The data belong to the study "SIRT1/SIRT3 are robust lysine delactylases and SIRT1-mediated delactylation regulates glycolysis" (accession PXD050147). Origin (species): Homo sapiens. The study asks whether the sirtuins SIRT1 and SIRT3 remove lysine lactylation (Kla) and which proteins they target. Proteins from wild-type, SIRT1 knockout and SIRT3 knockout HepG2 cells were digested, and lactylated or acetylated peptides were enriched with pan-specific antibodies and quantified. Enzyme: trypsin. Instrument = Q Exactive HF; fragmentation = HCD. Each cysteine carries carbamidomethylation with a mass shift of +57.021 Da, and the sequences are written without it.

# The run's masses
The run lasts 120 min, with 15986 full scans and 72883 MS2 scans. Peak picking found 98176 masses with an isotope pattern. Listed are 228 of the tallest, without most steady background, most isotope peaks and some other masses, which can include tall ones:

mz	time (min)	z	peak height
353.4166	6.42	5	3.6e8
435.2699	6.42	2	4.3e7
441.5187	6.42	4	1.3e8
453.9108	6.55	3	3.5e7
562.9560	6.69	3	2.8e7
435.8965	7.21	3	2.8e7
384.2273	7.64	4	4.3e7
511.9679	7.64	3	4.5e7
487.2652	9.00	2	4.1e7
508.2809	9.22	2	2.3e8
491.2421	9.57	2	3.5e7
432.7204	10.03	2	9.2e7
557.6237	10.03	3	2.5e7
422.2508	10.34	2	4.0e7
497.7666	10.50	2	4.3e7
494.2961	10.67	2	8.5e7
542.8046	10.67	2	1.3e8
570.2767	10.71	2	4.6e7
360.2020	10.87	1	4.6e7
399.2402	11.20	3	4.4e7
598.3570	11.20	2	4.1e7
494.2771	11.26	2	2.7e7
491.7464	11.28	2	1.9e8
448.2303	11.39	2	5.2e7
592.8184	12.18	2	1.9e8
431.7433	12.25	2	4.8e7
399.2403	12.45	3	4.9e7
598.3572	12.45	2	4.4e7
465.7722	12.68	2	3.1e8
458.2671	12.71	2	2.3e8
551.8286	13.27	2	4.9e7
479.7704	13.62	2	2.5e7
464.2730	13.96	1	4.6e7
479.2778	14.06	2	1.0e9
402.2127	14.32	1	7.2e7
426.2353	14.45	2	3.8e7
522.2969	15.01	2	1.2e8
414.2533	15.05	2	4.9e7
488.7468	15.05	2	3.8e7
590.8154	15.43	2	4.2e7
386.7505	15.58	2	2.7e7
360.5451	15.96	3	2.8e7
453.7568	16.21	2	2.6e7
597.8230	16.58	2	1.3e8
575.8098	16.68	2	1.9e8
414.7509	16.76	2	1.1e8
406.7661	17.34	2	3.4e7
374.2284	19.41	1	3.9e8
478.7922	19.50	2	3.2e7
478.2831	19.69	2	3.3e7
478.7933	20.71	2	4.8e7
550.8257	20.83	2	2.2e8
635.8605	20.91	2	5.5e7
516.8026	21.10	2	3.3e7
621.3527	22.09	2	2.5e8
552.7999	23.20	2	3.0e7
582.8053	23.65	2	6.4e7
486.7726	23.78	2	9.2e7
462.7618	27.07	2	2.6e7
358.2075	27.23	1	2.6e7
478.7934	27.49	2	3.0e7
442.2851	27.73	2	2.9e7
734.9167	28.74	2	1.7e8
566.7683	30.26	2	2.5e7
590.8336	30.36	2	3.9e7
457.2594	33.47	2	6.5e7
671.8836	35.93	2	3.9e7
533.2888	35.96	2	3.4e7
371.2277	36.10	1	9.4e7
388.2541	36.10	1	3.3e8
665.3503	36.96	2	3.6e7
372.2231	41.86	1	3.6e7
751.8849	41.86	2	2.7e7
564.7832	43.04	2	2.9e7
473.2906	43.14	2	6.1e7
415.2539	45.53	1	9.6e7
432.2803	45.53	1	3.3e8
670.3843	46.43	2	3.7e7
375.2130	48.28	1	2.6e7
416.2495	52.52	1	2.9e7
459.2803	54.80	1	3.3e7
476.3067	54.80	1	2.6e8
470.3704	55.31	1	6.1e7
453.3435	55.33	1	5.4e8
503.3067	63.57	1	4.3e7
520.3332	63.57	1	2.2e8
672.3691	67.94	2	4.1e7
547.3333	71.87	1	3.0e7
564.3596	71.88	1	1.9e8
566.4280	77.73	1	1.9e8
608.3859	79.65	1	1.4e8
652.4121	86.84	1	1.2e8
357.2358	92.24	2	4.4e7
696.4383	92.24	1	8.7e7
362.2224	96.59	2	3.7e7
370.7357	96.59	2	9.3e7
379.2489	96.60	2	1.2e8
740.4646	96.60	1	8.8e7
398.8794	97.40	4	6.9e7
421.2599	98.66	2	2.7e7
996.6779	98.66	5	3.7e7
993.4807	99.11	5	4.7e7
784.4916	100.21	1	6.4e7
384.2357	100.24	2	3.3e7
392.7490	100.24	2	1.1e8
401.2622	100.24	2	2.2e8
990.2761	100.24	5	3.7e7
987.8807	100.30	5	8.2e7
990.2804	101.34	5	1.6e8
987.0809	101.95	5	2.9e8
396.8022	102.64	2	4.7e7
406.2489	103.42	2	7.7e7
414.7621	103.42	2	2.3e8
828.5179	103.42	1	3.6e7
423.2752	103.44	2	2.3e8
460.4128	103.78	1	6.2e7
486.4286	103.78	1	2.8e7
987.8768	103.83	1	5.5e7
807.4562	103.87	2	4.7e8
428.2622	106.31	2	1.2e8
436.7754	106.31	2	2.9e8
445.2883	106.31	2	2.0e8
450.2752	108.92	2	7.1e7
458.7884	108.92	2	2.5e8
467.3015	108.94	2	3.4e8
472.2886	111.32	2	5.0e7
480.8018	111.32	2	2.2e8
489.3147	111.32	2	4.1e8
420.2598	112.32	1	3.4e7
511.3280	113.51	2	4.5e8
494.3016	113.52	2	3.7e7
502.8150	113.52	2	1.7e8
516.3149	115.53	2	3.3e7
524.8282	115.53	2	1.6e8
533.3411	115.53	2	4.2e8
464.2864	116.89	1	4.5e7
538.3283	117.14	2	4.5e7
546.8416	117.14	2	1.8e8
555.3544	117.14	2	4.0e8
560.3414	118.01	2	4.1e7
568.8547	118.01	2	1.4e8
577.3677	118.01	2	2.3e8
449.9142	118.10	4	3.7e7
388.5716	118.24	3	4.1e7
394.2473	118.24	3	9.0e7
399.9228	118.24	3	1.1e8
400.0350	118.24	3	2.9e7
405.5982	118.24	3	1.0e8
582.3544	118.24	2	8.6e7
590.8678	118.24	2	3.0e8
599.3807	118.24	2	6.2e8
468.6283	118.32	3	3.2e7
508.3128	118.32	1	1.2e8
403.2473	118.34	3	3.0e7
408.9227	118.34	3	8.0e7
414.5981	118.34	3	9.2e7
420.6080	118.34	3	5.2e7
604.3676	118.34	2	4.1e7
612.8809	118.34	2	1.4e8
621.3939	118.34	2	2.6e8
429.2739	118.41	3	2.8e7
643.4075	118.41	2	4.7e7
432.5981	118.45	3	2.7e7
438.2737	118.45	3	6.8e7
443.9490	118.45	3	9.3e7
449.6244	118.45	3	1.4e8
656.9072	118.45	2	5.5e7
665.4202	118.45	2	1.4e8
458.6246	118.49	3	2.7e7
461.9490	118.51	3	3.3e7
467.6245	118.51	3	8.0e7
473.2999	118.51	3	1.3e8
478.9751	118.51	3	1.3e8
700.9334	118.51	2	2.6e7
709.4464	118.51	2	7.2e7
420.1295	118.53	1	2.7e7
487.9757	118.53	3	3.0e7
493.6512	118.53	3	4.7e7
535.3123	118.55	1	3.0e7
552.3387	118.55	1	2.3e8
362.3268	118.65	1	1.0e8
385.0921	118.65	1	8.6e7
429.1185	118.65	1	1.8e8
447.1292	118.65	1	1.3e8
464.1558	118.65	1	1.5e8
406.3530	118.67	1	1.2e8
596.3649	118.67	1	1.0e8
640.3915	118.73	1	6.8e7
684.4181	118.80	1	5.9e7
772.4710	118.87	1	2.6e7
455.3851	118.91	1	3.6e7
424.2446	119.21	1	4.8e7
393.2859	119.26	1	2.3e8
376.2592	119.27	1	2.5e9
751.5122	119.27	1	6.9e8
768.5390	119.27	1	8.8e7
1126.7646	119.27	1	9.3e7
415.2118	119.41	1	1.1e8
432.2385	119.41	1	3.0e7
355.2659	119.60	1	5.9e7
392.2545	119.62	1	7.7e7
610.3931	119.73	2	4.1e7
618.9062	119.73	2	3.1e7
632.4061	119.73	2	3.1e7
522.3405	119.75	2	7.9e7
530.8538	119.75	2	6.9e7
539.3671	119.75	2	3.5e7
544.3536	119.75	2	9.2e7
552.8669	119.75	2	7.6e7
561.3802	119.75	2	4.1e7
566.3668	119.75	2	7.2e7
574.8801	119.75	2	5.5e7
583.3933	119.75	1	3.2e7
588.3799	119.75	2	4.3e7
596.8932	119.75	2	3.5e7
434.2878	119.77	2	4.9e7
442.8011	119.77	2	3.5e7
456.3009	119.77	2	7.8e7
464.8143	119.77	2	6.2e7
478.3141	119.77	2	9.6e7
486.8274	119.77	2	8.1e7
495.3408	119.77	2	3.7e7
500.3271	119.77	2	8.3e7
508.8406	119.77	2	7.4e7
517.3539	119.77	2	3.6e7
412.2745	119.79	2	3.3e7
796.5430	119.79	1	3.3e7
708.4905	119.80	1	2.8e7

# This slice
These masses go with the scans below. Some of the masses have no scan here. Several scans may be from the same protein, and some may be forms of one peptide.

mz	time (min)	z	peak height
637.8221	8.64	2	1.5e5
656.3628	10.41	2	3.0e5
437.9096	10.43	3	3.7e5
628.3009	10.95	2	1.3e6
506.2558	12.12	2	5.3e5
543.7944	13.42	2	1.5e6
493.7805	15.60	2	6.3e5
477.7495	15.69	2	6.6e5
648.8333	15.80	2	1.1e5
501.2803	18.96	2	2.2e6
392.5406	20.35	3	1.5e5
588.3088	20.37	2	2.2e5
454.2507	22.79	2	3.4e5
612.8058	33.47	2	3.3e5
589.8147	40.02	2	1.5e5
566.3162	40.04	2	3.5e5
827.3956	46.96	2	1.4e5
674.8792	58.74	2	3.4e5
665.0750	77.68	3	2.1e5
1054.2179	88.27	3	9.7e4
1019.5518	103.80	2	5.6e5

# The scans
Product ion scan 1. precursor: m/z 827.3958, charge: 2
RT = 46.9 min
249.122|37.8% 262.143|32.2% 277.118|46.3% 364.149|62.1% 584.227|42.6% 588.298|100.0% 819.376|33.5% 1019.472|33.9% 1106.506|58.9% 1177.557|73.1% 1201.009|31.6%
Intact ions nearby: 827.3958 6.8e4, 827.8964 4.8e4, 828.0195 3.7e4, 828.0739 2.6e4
Peak labels: y5+ (588.298), y10+ (1177.557), b3+ (364.149), y9+ (1106.506), b2+ (277.118), a2+ (249.122), y8+ (1019.472), y7+ (819.376), y2+ (262.143)
ID: FESIASK[Lactyl]ACPQTDK
Conf.: 90%
Protein: Histone-lysine N-methyltransferase SETD2 (SETD2, Q9BYW2)

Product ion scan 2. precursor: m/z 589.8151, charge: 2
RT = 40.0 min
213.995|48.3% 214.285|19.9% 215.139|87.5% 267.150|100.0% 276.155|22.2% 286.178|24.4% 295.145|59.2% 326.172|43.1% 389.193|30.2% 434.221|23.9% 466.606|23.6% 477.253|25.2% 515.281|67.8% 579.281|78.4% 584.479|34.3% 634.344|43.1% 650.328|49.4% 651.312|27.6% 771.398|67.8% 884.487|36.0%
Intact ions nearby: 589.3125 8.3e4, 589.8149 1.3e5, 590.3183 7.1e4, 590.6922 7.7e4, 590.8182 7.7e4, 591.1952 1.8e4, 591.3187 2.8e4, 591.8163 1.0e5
Peak labels: a2+ (267.150), y6+ (771.398), b2+ (295.145), y5+ (634.344), y7+ (884.487), y4+ (434.221), y2+ (276.155)
ID: FFLHK[Lactyl]GTEK
Conf.: 90%
Protein: Histone-lysine N-methyltransferase SETD2 (SETD2, Q9BYW2)

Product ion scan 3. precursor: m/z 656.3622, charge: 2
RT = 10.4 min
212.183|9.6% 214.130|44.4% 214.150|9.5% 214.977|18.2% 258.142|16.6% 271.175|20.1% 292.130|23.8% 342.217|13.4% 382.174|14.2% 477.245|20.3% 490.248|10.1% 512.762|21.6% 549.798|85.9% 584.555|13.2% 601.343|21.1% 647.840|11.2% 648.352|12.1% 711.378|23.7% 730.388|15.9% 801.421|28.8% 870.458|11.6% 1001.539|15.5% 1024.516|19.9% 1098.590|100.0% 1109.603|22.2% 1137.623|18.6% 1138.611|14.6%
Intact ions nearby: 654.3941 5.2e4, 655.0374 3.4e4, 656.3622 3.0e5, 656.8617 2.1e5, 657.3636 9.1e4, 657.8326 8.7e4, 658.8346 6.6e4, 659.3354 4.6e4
Peak labels: y9+ (1098.590), y9++ (549.798), b2+ (214.130), y7+ (801.421), b6+ (711.378), b9++ (512.762), y5+ (601.343), b8++ (477.245), y2-NH3+ (271.175), b9+ (1024.516), y6+ (730.388), y8+ (1001.539), y3-NH3+ (342.217), parent-NH3++ (647.840)
ID: GRPK[Lactyl]AENQALR
Conf.: 75%
Protein: Zinc finger protein 512B (ZNF512B, Q96KM6), if the peptide is right

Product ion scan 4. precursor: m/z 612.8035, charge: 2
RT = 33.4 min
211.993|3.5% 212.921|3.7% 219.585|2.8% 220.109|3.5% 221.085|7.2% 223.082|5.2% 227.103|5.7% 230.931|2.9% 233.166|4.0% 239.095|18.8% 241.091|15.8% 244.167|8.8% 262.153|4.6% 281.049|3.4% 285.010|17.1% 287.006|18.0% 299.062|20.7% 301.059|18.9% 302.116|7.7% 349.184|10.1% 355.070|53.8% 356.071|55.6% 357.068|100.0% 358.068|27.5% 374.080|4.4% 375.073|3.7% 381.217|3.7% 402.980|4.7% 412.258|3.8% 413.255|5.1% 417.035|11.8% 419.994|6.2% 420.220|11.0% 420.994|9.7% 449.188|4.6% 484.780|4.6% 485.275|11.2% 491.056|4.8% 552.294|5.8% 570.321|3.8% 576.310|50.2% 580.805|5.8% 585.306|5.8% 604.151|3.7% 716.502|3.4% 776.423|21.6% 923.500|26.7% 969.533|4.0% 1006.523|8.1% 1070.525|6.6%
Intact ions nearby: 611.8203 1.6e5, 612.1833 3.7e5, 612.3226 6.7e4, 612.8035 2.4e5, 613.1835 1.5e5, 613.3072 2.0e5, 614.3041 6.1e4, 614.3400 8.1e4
Peak labels: y6+ (576.310), y8+ (923.500), y7+ (776.423), y4+ (420.220), y3+ (349.184), b3+ (302.116), y9+ (1070.525), parent-CH4SO++ (580.805), b5-CH4SO+ (585.306), y2+ (262.153), b4+ (449.188)
ID: GPM[Oxidation]FK[Lactyl]GVASSR
Conf.: 90%
Protein: Histone-lysine N-methyltransferase SETD2 (SETD2, Q9BYW2)

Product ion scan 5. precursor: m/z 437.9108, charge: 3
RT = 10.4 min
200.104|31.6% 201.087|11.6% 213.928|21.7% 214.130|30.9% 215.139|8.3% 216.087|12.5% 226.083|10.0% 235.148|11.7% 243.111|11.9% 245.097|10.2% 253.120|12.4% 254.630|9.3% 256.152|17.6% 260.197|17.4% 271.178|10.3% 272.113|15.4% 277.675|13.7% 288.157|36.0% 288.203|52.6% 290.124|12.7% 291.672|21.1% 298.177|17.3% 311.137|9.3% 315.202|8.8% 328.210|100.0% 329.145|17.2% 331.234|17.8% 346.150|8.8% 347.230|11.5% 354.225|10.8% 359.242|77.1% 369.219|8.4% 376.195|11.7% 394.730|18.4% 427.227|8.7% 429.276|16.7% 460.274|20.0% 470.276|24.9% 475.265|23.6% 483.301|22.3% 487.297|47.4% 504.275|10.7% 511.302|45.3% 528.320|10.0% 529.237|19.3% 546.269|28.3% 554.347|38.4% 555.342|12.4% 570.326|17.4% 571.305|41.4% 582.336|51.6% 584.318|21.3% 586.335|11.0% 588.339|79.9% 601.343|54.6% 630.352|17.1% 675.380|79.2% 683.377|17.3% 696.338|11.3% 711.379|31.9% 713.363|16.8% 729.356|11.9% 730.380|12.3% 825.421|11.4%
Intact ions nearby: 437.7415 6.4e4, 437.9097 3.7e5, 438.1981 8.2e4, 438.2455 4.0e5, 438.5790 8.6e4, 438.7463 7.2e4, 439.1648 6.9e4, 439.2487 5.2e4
Peak labels: y3+ (359.242), y5+ (601.343), y2+ (288.203), b5+ (582.336), y4+ (487.297), b4+ (511.302), b6+ (711.379), b2+ (214.130), y4-NH3+ (470.276), a4+ (483.301), y5-NH3+ (584.318), b5++ (291.672), b4++ (256.152), y6-NH3+ (713.363), y6+ (730.380), b7+ (825.421), y2-NH3+ (271.178), internal NQAL (427.227)
ID: GRPK[Lactyl]AENQALR
Conf.: 75%
Protein: Zinc finger protein 512B (ZNF512B, Q96KM6), if the peptide is right

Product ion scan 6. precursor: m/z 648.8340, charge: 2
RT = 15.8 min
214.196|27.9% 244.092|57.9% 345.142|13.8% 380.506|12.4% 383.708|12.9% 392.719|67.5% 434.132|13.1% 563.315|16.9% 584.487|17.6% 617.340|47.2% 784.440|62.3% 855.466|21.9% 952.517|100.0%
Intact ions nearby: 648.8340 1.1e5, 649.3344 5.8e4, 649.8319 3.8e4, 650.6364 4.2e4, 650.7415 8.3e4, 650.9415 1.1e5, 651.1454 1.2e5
Peak labels: y8+ (952.517), y6++ (392.719), y6+ (784.440), b2+ (244.092), y7+ (855.466), b3+ (345.142), y6-H2O++ (383.708)
ID: DQTPAPK[Lactyl]TPNR
Conf.: 40%
Protein: Histone-lysine N-methyltransferase SETD2 (SETD2, Q9BYW2), if the peptide is right

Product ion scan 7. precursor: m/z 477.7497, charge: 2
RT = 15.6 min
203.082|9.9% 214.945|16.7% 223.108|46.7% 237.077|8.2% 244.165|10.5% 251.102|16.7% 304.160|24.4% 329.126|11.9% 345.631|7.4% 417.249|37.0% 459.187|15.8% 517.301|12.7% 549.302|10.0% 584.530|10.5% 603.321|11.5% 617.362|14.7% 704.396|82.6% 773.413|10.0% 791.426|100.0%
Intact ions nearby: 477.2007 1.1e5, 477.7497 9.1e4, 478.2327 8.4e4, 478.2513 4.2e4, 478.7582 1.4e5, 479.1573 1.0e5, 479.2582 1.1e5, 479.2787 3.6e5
Peak labels: y6+ (791.426), y5+ (704.396), a2+ (223.108), y3+ (417.249), y2+ (304.160), b2+ (251.102), y4+ (617.362), y6-H2O+ (773.413)
ID: YSSK[Lactyl]LER
Conf.: 90%
Protein: Histone-lysine N-methyltransferase SETD2 (SETD2, Q9BYW2)

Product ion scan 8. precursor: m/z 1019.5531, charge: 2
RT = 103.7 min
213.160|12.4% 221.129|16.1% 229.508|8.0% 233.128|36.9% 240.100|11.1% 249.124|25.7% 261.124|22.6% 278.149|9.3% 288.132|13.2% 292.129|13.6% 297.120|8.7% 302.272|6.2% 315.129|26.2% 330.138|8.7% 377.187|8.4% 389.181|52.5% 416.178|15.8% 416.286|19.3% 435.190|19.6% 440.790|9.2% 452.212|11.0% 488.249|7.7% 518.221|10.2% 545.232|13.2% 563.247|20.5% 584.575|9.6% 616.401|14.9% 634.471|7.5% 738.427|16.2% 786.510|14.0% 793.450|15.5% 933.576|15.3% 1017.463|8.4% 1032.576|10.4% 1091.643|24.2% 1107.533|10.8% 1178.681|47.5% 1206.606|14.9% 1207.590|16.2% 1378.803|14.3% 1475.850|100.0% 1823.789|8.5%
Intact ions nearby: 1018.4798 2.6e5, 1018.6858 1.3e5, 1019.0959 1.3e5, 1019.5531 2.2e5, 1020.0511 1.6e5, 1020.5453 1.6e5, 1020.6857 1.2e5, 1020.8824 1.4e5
Peak labels: y14+ (1475.850), y11+ (1178.681), internal GEQ (315.129), b2+ (249.124), y10+ (1091.643), b5+ (563.247), b4+ (435.190), y4+ (416.286), y14++ (738.427), a2+ (221.129), internal TGEQ (416.178), y15-H2O++ (793.450), y8+ (933.576), y5+ (616.401), y13+ (1378.803), y7+ (786.510), b5-H2O+ (545.232), b3-H2O+ (288.132), internal LV (213.160), a3+ (278.149), internal GEQ-H2O (297.120)
ID: FTGEQPSISGTFGLK[Lactyl]GLVK
Conf.: 75%
Protein: Zinc finger protein 512B (ZNF512B, Q96KM6), if the peptide is right

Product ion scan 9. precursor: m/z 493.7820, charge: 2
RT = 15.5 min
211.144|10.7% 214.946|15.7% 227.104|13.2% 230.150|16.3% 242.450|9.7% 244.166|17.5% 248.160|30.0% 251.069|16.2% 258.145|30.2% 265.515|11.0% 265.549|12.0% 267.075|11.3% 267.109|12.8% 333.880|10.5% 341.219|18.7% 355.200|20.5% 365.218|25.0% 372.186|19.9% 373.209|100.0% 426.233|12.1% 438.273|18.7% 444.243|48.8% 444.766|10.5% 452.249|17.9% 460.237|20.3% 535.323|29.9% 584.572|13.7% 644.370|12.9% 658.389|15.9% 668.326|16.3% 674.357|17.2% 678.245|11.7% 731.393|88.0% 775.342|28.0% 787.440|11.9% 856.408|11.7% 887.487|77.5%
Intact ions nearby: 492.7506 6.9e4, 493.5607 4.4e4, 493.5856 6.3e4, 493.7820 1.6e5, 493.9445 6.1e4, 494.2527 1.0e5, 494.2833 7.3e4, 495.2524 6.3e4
Peak labels: y3+ (373.209), y6+ (731.393), y8+ (887.487), y4+ (444.243), y2-H2O+ (258.145), y3-H2O+ (355.200), internal PE (227.104), y5+ (644.370), y4-H2O+ (426.233)
ID: VGVSK[Lactyl]APEK
Conf.: 75%
Protein: Zinc finger protein 512B (ZNF512B, Q96KM6), if the peptide is right

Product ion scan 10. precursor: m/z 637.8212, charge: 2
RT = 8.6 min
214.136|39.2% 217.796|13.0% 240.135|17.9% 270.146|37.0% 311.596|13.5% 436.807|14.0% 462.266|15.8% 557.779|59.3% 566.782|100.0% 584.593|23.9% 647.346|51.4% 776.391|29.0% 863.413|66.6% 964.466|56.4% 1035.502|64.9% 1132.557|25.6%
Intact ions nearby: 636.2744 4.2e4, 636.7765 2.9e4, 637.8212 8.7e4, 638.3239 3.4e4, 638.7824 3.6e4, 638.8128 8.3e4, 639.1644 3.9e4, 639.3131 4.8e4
Peak labels: y10++ (566.782), y7+ (863.413), y9+ (1035.502), y10-H2O++ (557.779), y8+ (964.466), y5+ (647.346), internal PAT (270.146), y6+ (776.391), y10+ (1132.557), b3+ (240.135), y3+ (462.266)
ID: AAPATSEGQSK[Lactyl]R
Conf.: 90%
Protein: Cyclin-dependent kinase 10 (CDK10, Q15131)

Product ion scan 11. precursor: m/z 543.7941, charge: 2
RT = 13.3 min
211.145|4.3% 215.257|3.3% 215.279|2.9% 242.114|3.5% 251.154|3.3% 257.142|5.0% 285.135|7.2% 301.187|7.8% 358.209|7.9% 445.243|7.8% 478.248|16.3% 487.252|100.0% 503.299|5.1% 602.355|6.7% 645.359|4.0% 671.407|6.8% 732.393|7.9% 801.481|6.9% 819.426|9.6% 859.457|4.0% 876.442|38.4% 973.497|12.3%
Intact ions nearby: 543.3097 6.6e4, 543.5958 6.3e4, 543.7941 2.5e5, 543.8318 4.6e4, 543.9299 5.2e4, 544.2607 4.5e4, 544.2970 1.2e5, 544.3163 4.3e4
Peak labels: y10++ (487.252), y9+ (876.442), y10-H2O++ (478.248), y10+ (973.497), y8+ (819.426), y4+ (358.209), y7+ (732.393), y5+ (445.243), y3+ (301.187), b2+ (211.145), y6+ (645.359), internal PGS (242.114)
ID: LPGSSK[Lactyl]SGPGK
Conf.: 75%
Protein: Zinc finger protein 512B (ZNF512B, Q96KM6), if the peptide is right

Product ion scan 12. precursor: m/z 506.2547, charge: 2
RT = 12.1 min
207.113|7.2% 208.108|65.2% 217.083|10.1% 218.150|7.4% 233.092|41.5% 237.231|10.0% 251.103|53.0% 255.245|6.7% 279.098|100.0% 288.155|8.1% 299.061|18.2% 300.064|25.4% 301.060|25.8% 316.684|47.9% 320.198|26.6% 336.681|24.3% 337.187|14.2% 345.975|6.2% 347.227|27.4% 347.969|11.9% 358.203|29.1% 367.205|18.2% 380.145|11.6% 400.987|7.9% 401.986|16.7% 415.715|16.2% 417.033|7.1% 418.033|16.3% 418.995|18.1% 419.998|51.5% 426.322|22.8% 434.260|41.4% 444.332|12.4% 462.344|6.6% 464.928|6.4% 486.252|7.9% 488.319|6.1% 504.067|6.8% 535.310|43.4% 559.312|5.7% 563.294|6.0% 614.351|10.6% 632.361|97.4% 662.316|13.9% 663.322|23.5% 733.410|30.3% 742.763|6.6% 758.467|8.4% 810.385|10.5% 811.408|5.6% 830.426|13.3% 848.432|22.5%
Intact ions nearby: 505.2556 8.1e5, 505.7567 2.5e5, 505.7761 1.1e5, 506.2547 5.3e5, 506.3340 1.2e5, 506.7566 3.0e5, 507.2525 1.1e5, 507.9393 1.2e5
Peak labels: b2+ (279.098), y5+ (632.361), a2+ (251.103), y5++ (316.684), y4+ (535.310), y3+ (434.260), y6+ (733.410), y6-H2O++ (358.203), y2+ (347.227), y7+ (848.432), y6++ (367.205), y7-H2O++ (415.715), y7-H2O+ (830.426), b3+ (380.145), y5-H2O+ (614.351), internal DT (217.083), internal SK[Lactyl] (288.155), internal PTSK[Lactyl] (486.252)
ID: YDTPTSK[Lactyl]K
Conf.: 80%
Alternatives: YDTPTSKK[Lactyl] (prob. 10%)
The site of the modification is ambiguous.
Protein: Histone-lysine N-methyltransferase SETD2 (SETD2, Q9BYW2)

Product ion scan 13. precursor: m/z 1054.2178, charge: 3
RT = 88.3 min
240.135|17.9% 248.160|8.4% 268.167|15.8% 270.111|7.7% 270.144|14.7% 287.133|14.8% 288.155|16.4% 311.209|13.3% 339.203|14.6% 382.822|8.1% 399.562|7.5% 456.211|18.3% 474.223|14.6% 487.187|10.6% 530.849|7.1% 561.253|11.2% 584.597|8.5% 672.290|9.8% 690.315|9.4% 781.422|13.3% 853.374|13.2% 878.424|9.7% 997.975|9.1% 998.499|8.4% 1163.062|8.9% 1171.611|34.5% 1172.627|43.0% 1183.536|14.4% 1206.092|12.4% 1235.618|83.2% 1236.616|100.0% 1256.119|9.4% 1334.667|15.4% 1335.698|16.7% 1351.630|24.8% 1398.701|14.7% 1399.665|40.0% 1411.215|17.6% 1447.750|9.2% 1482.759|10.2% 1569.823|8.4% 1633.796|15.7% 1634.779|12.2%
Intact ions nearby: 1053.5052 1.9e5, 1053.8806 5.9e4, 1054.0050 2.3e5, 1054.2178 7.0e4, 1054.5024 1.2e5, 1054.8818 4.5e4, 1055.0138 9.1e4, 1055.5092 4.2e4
Peak labels: y12+ (1351.630), y26++ (1411.215), b3+ (268.167), b4+ (339.203), y10+ (1183.536), a4+ (311.209), y22++ (1206.092), y16++ (878.424)
ID: VPAAPITVSK[Lactyl]EAPAPVAHPAPGGPEEQWQR isolated at M+1
Conf.: 40%
Protein: Zinc finger protein 512B (ZNF512B, Q96KM6), if the peptide is right

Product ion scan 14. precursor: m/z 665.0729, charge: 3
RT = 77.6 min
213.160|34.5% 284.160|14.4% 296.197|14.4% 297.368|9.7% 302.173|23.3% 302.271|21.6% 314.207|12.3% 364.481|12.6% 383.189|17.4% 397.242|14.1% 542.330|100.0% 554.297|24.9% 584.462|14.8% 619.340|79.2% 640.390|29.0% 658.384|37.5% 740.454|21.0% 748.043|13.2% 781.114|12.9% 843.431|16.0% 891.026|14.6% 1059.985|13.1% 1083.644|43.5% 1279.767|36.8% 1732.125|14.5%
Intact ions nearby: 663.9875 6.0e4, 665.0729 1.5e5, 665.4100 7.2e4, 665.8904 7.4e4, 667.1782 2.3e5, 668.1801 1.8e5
Peak labels: y10++ (542.330), y10+ (1083.644), y6+ (658.384), y12+ (1279.767), b2+ (213.160), y12++ (640.390), internal TK[Lactyl] (302.173), y13++ (740.454), y16++ (891.026), internal TK[Lactyl]-H2O (284.160), b3-H2O+ (296.197), b7-H2O++ (397.242), b3+ (314.207)
ID: LVTVTK[Lactyl]PVPVTKPVTVSR
Conf.: 40%
Protein: Zinc finger protein 512B (ZNF512B, Q96KM6), if the peptide is right

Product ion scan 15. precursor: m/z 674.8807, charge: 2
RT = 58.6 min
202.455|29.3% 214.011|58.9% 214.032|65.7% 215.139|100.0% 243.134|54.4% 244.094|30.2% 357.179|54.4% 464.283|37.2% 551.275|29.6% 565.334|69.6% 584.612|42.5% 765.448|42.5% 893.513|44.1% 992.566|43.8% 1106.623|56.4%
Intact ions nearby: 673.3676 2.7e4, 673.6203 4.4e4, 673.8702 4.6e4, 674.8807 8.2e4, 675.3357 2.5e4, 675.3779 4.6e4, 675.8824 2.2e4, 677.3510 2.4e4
Peak labels: a2+ (215.139), y5+ (565.334), y9+ (1106.623), b2+ (243.134), b3+ (357.179), y7+ (893.513), y8+ (992.566), y6+ (765.448), y4+ (464.283), internal EN (244.094)
ID: IENVQK[Lactyl]TGFIK
Conf.: 90%
Protein: Histone-lysine N-methyltransferase SETD2 (SETD2, Q9BYW2)

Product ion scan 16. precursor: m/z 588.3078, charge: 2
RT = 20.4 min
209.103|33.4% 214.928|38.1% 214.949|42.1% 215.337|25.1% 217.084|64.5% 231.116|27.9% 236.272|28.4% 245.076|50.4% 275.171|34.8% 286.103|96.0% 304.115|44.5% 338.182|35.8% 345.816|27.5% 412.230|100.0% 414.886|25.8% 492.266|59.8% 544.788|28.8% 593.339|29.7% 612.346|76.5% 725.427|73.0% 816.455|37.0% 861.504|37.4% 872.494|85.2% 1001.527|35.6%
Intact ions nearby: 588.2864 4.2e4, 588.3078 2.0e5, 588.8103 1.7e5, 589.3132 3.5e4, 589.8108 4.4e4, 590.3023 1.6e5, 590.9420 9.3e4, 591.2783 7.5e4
Peak labels: y4+ (412.230), b3-H2O+ (286.103), y7+ (872.494), y5+ (612.346), y6+ (725.427), y8-H2O++ (492.266), b3+ (304.115), internal K[Lactyl]H (338.182), y8+ (1001.527), y3+ (275.171), internal HA (209.103), y9++ (544.788)
ID: SSEFLK[Lactyl]HAGK
Conf.: 90%
Protein: Histone-lysine N-methyltransferase SETD2 (SETD2, Q9BYW2)

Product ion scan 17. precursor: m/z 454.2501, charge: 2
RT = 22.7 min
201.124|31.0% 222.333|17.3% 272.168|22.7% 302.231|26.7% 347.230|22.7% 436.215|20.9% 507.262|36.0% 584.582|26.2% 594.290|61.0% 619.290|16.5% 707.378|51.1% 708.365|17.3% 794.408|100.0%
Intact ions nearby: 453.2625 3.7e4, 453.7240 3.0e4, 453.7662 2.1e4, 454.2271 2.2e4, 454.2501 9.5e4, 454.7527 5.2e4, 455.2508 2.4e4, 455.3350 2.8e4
Peak labels: y6+ (794.408), y4+ (594.290), y5+ (707.378), y3+ (507.262), b2+ (201.124), y2+ (347.230)
ID: ISLSCK[Lactyl]K
Conf.: 50%
Alternatives: LSLSCK[Lactyl]K (prob. 30%); ISLSCKK[Lactyl] (prob. 5%)
Protein: Histone-lysine N-methyltransferase SETD2 (SETD2, Q9BYW2) (or a close relative)

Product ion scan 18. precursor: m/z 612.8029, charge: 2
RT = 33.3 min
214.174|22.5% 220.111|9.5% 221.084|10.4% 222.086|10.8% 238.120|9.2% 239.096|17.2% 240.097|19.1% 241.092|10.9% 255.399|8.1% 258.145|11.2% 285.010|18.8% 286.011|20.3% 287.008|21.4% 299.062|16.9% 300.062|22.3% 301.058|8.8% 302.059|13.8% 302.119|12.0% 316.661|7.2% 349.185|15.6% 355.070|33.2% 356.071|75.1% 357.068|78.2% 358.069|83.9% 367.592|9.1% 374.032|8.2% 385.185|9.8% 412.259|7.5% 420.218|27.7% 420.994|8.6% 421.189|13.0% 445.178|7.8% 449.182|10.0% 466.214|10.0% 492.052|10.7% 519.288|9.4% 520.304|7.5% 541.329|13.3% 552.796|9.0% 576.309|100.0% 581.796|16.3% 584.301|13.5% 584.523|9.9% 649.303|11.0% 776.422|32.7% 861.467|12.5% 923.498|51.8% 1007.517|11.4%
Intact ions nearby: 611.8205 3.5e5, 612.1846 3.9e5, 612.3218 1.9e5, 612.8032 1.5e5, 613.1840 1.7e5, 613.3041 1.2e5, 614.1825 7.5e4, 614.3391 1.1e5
The same precursor as scan 4 and at about the same time. The peaks in common include that scan's b3+, b4+, y3+, y4+, y6+, y7+ and y8+.
Peak labels: y6+ (576.309), y8+ (923.498), y7+ (776.422), y4+ (420.218), y3+ (349.185), y10++ (584.301), a4+ (421.189), b3+ (302.119), internal VAS (258.145), b5+ (649.303), b4+ (449.182), b4-CH4SO+ (385.185), y5+ (519.288), b3-CH4SO+ (238.120)
ID: GPM[Oxidation]FK[Lactyl]GVASSR
Conf.: 90%
Protein: Histone-lysine N-methyltransferase SETD2 (SETD2, Q9BYW2)

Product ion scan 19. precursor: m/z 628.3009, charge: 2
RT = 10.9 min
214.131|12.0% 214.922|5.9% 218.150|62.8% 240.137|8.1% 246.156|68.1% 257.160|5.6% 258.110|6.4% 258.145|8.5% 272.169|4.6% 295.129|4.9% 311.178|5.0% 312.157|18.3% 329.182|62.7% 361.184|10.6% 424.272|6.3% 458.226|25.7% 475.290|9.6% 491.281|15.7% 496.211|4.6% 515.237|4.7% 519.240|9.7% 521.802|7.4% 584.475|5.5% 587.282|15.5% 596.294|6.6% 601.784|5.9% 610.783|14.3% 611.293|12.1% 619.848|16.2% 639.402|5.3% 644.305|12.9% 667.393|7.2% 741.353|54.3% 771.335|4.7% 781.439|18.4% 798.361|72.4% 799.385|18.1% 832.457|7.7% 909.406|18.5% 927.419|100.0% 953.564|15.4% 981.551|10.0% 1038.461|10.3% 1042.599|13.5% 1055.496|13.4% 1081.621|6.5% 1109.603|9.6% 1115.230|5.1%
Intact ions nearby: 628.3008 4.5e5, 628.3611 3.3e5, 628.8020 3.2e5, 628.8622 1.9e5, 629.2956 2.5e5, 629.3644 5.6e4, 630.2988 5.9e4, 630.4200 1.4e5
Peak labels: y9+ (927.419), y2+ (246.156), b2+ (329.182), y7+ (741.353), b3+ (458.226), y9-H2O+ (909.406), b2-NH3+ (312.157), y5+ (587.282), y6+ (644.305), y3+ (361.184), y10-NH3+ (1038.461), y10-H2O++ (519.240), internal QE (258.110)
ID: K[Lactyl]QEGPGPEDAR
Conf.: 75%
Protein: Zinc finger protein 512B (ZNF512B, Q96KM6), if the peptide is right

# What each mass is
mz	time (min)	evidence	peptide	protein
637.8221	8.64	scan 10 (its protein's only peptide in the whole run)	AAPATSEGQSK[Lactyl]R	CDK10 (rests on one peptide)
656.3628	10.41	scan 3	GRPK[Lactyl]AENQALR (uncertain)	ZNF512B, if the peptide is right
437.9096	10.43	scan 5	GRPK[Lactyl]AENQALR (uncertain)	ZNF512B, if the peptide is right
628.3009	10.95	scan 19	K[Lactyl]QEGPGPEDAR (uncertain)	ZNF512B, if the peptide is right
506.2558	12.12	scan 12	YDTPTSK[Lactyl]K (site uncertain)	SETD2
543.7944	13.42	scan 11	LPGSSK[Lactyl]SGPGK (uncertain)	ZNF512B, if the peptide is right
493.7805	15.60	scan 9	VGVSK[Lactyl]APEK (uncertain)	ZNF512B, if the peptide is right
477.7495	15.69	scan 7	YSSK[Lactyl]LER	SETD2
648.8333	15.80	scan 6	DQTPAPK[Lactyl]TPNR (only a guess)	SETD2, if the peptide is right
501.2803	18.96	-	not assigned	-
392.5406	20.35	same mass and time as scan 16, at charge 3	SSEFLK[Lactyl]HAGK	SETD2
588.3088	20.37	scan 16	SSEFLK[Lactyl]HAGK	SETD2
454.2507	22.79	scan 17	ISLSCK[Lactyl]K (site uncertain)	SETD2 (or a close relative)
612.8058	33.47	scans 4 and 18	GPM[Oxidation]FK[Lactyl]GVASSR	SETD2
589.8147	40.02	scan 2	FFLHK[Lactyl]GTEK	SETD2
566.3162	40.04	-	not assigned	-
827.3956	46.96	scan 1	FESIASK[Lactyl]ACPQTDK	SETD2
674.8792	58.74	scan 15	IENVQK[Lactyl]TGFIK	SETD2
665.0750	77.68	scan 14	LVTVTK[Lactyl]PVPVTKPVTVSR (only a guess)	ZNF512B, if the peptide is right
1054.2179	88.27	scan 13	VPAAPITVSK[Lactyl]EAPAPVAHPAPGGPEEQWQR isolated at M+1 (only a guess)	ZNF512B, if the peptide is right
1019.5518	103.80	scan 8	FTGEQPSISGTFGLK[Lactyl]GLVK (uncertain)	ZNF512B, if the peptide is right

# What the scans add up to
- Scans 1, 2, 4, 7, 12, 15, 16, 17 and 18: 8 peptides of Histone-lysine N-methyltransferase SETD2 (SETD2, Q9BYW2). These scans cover residues 32-53, 298-304, 510-516, 917-926, 1117-1139 and 2099-2106 of its 2564 residues. 1 of the peptides could also come from a close relative. Scan 6 may belong here too.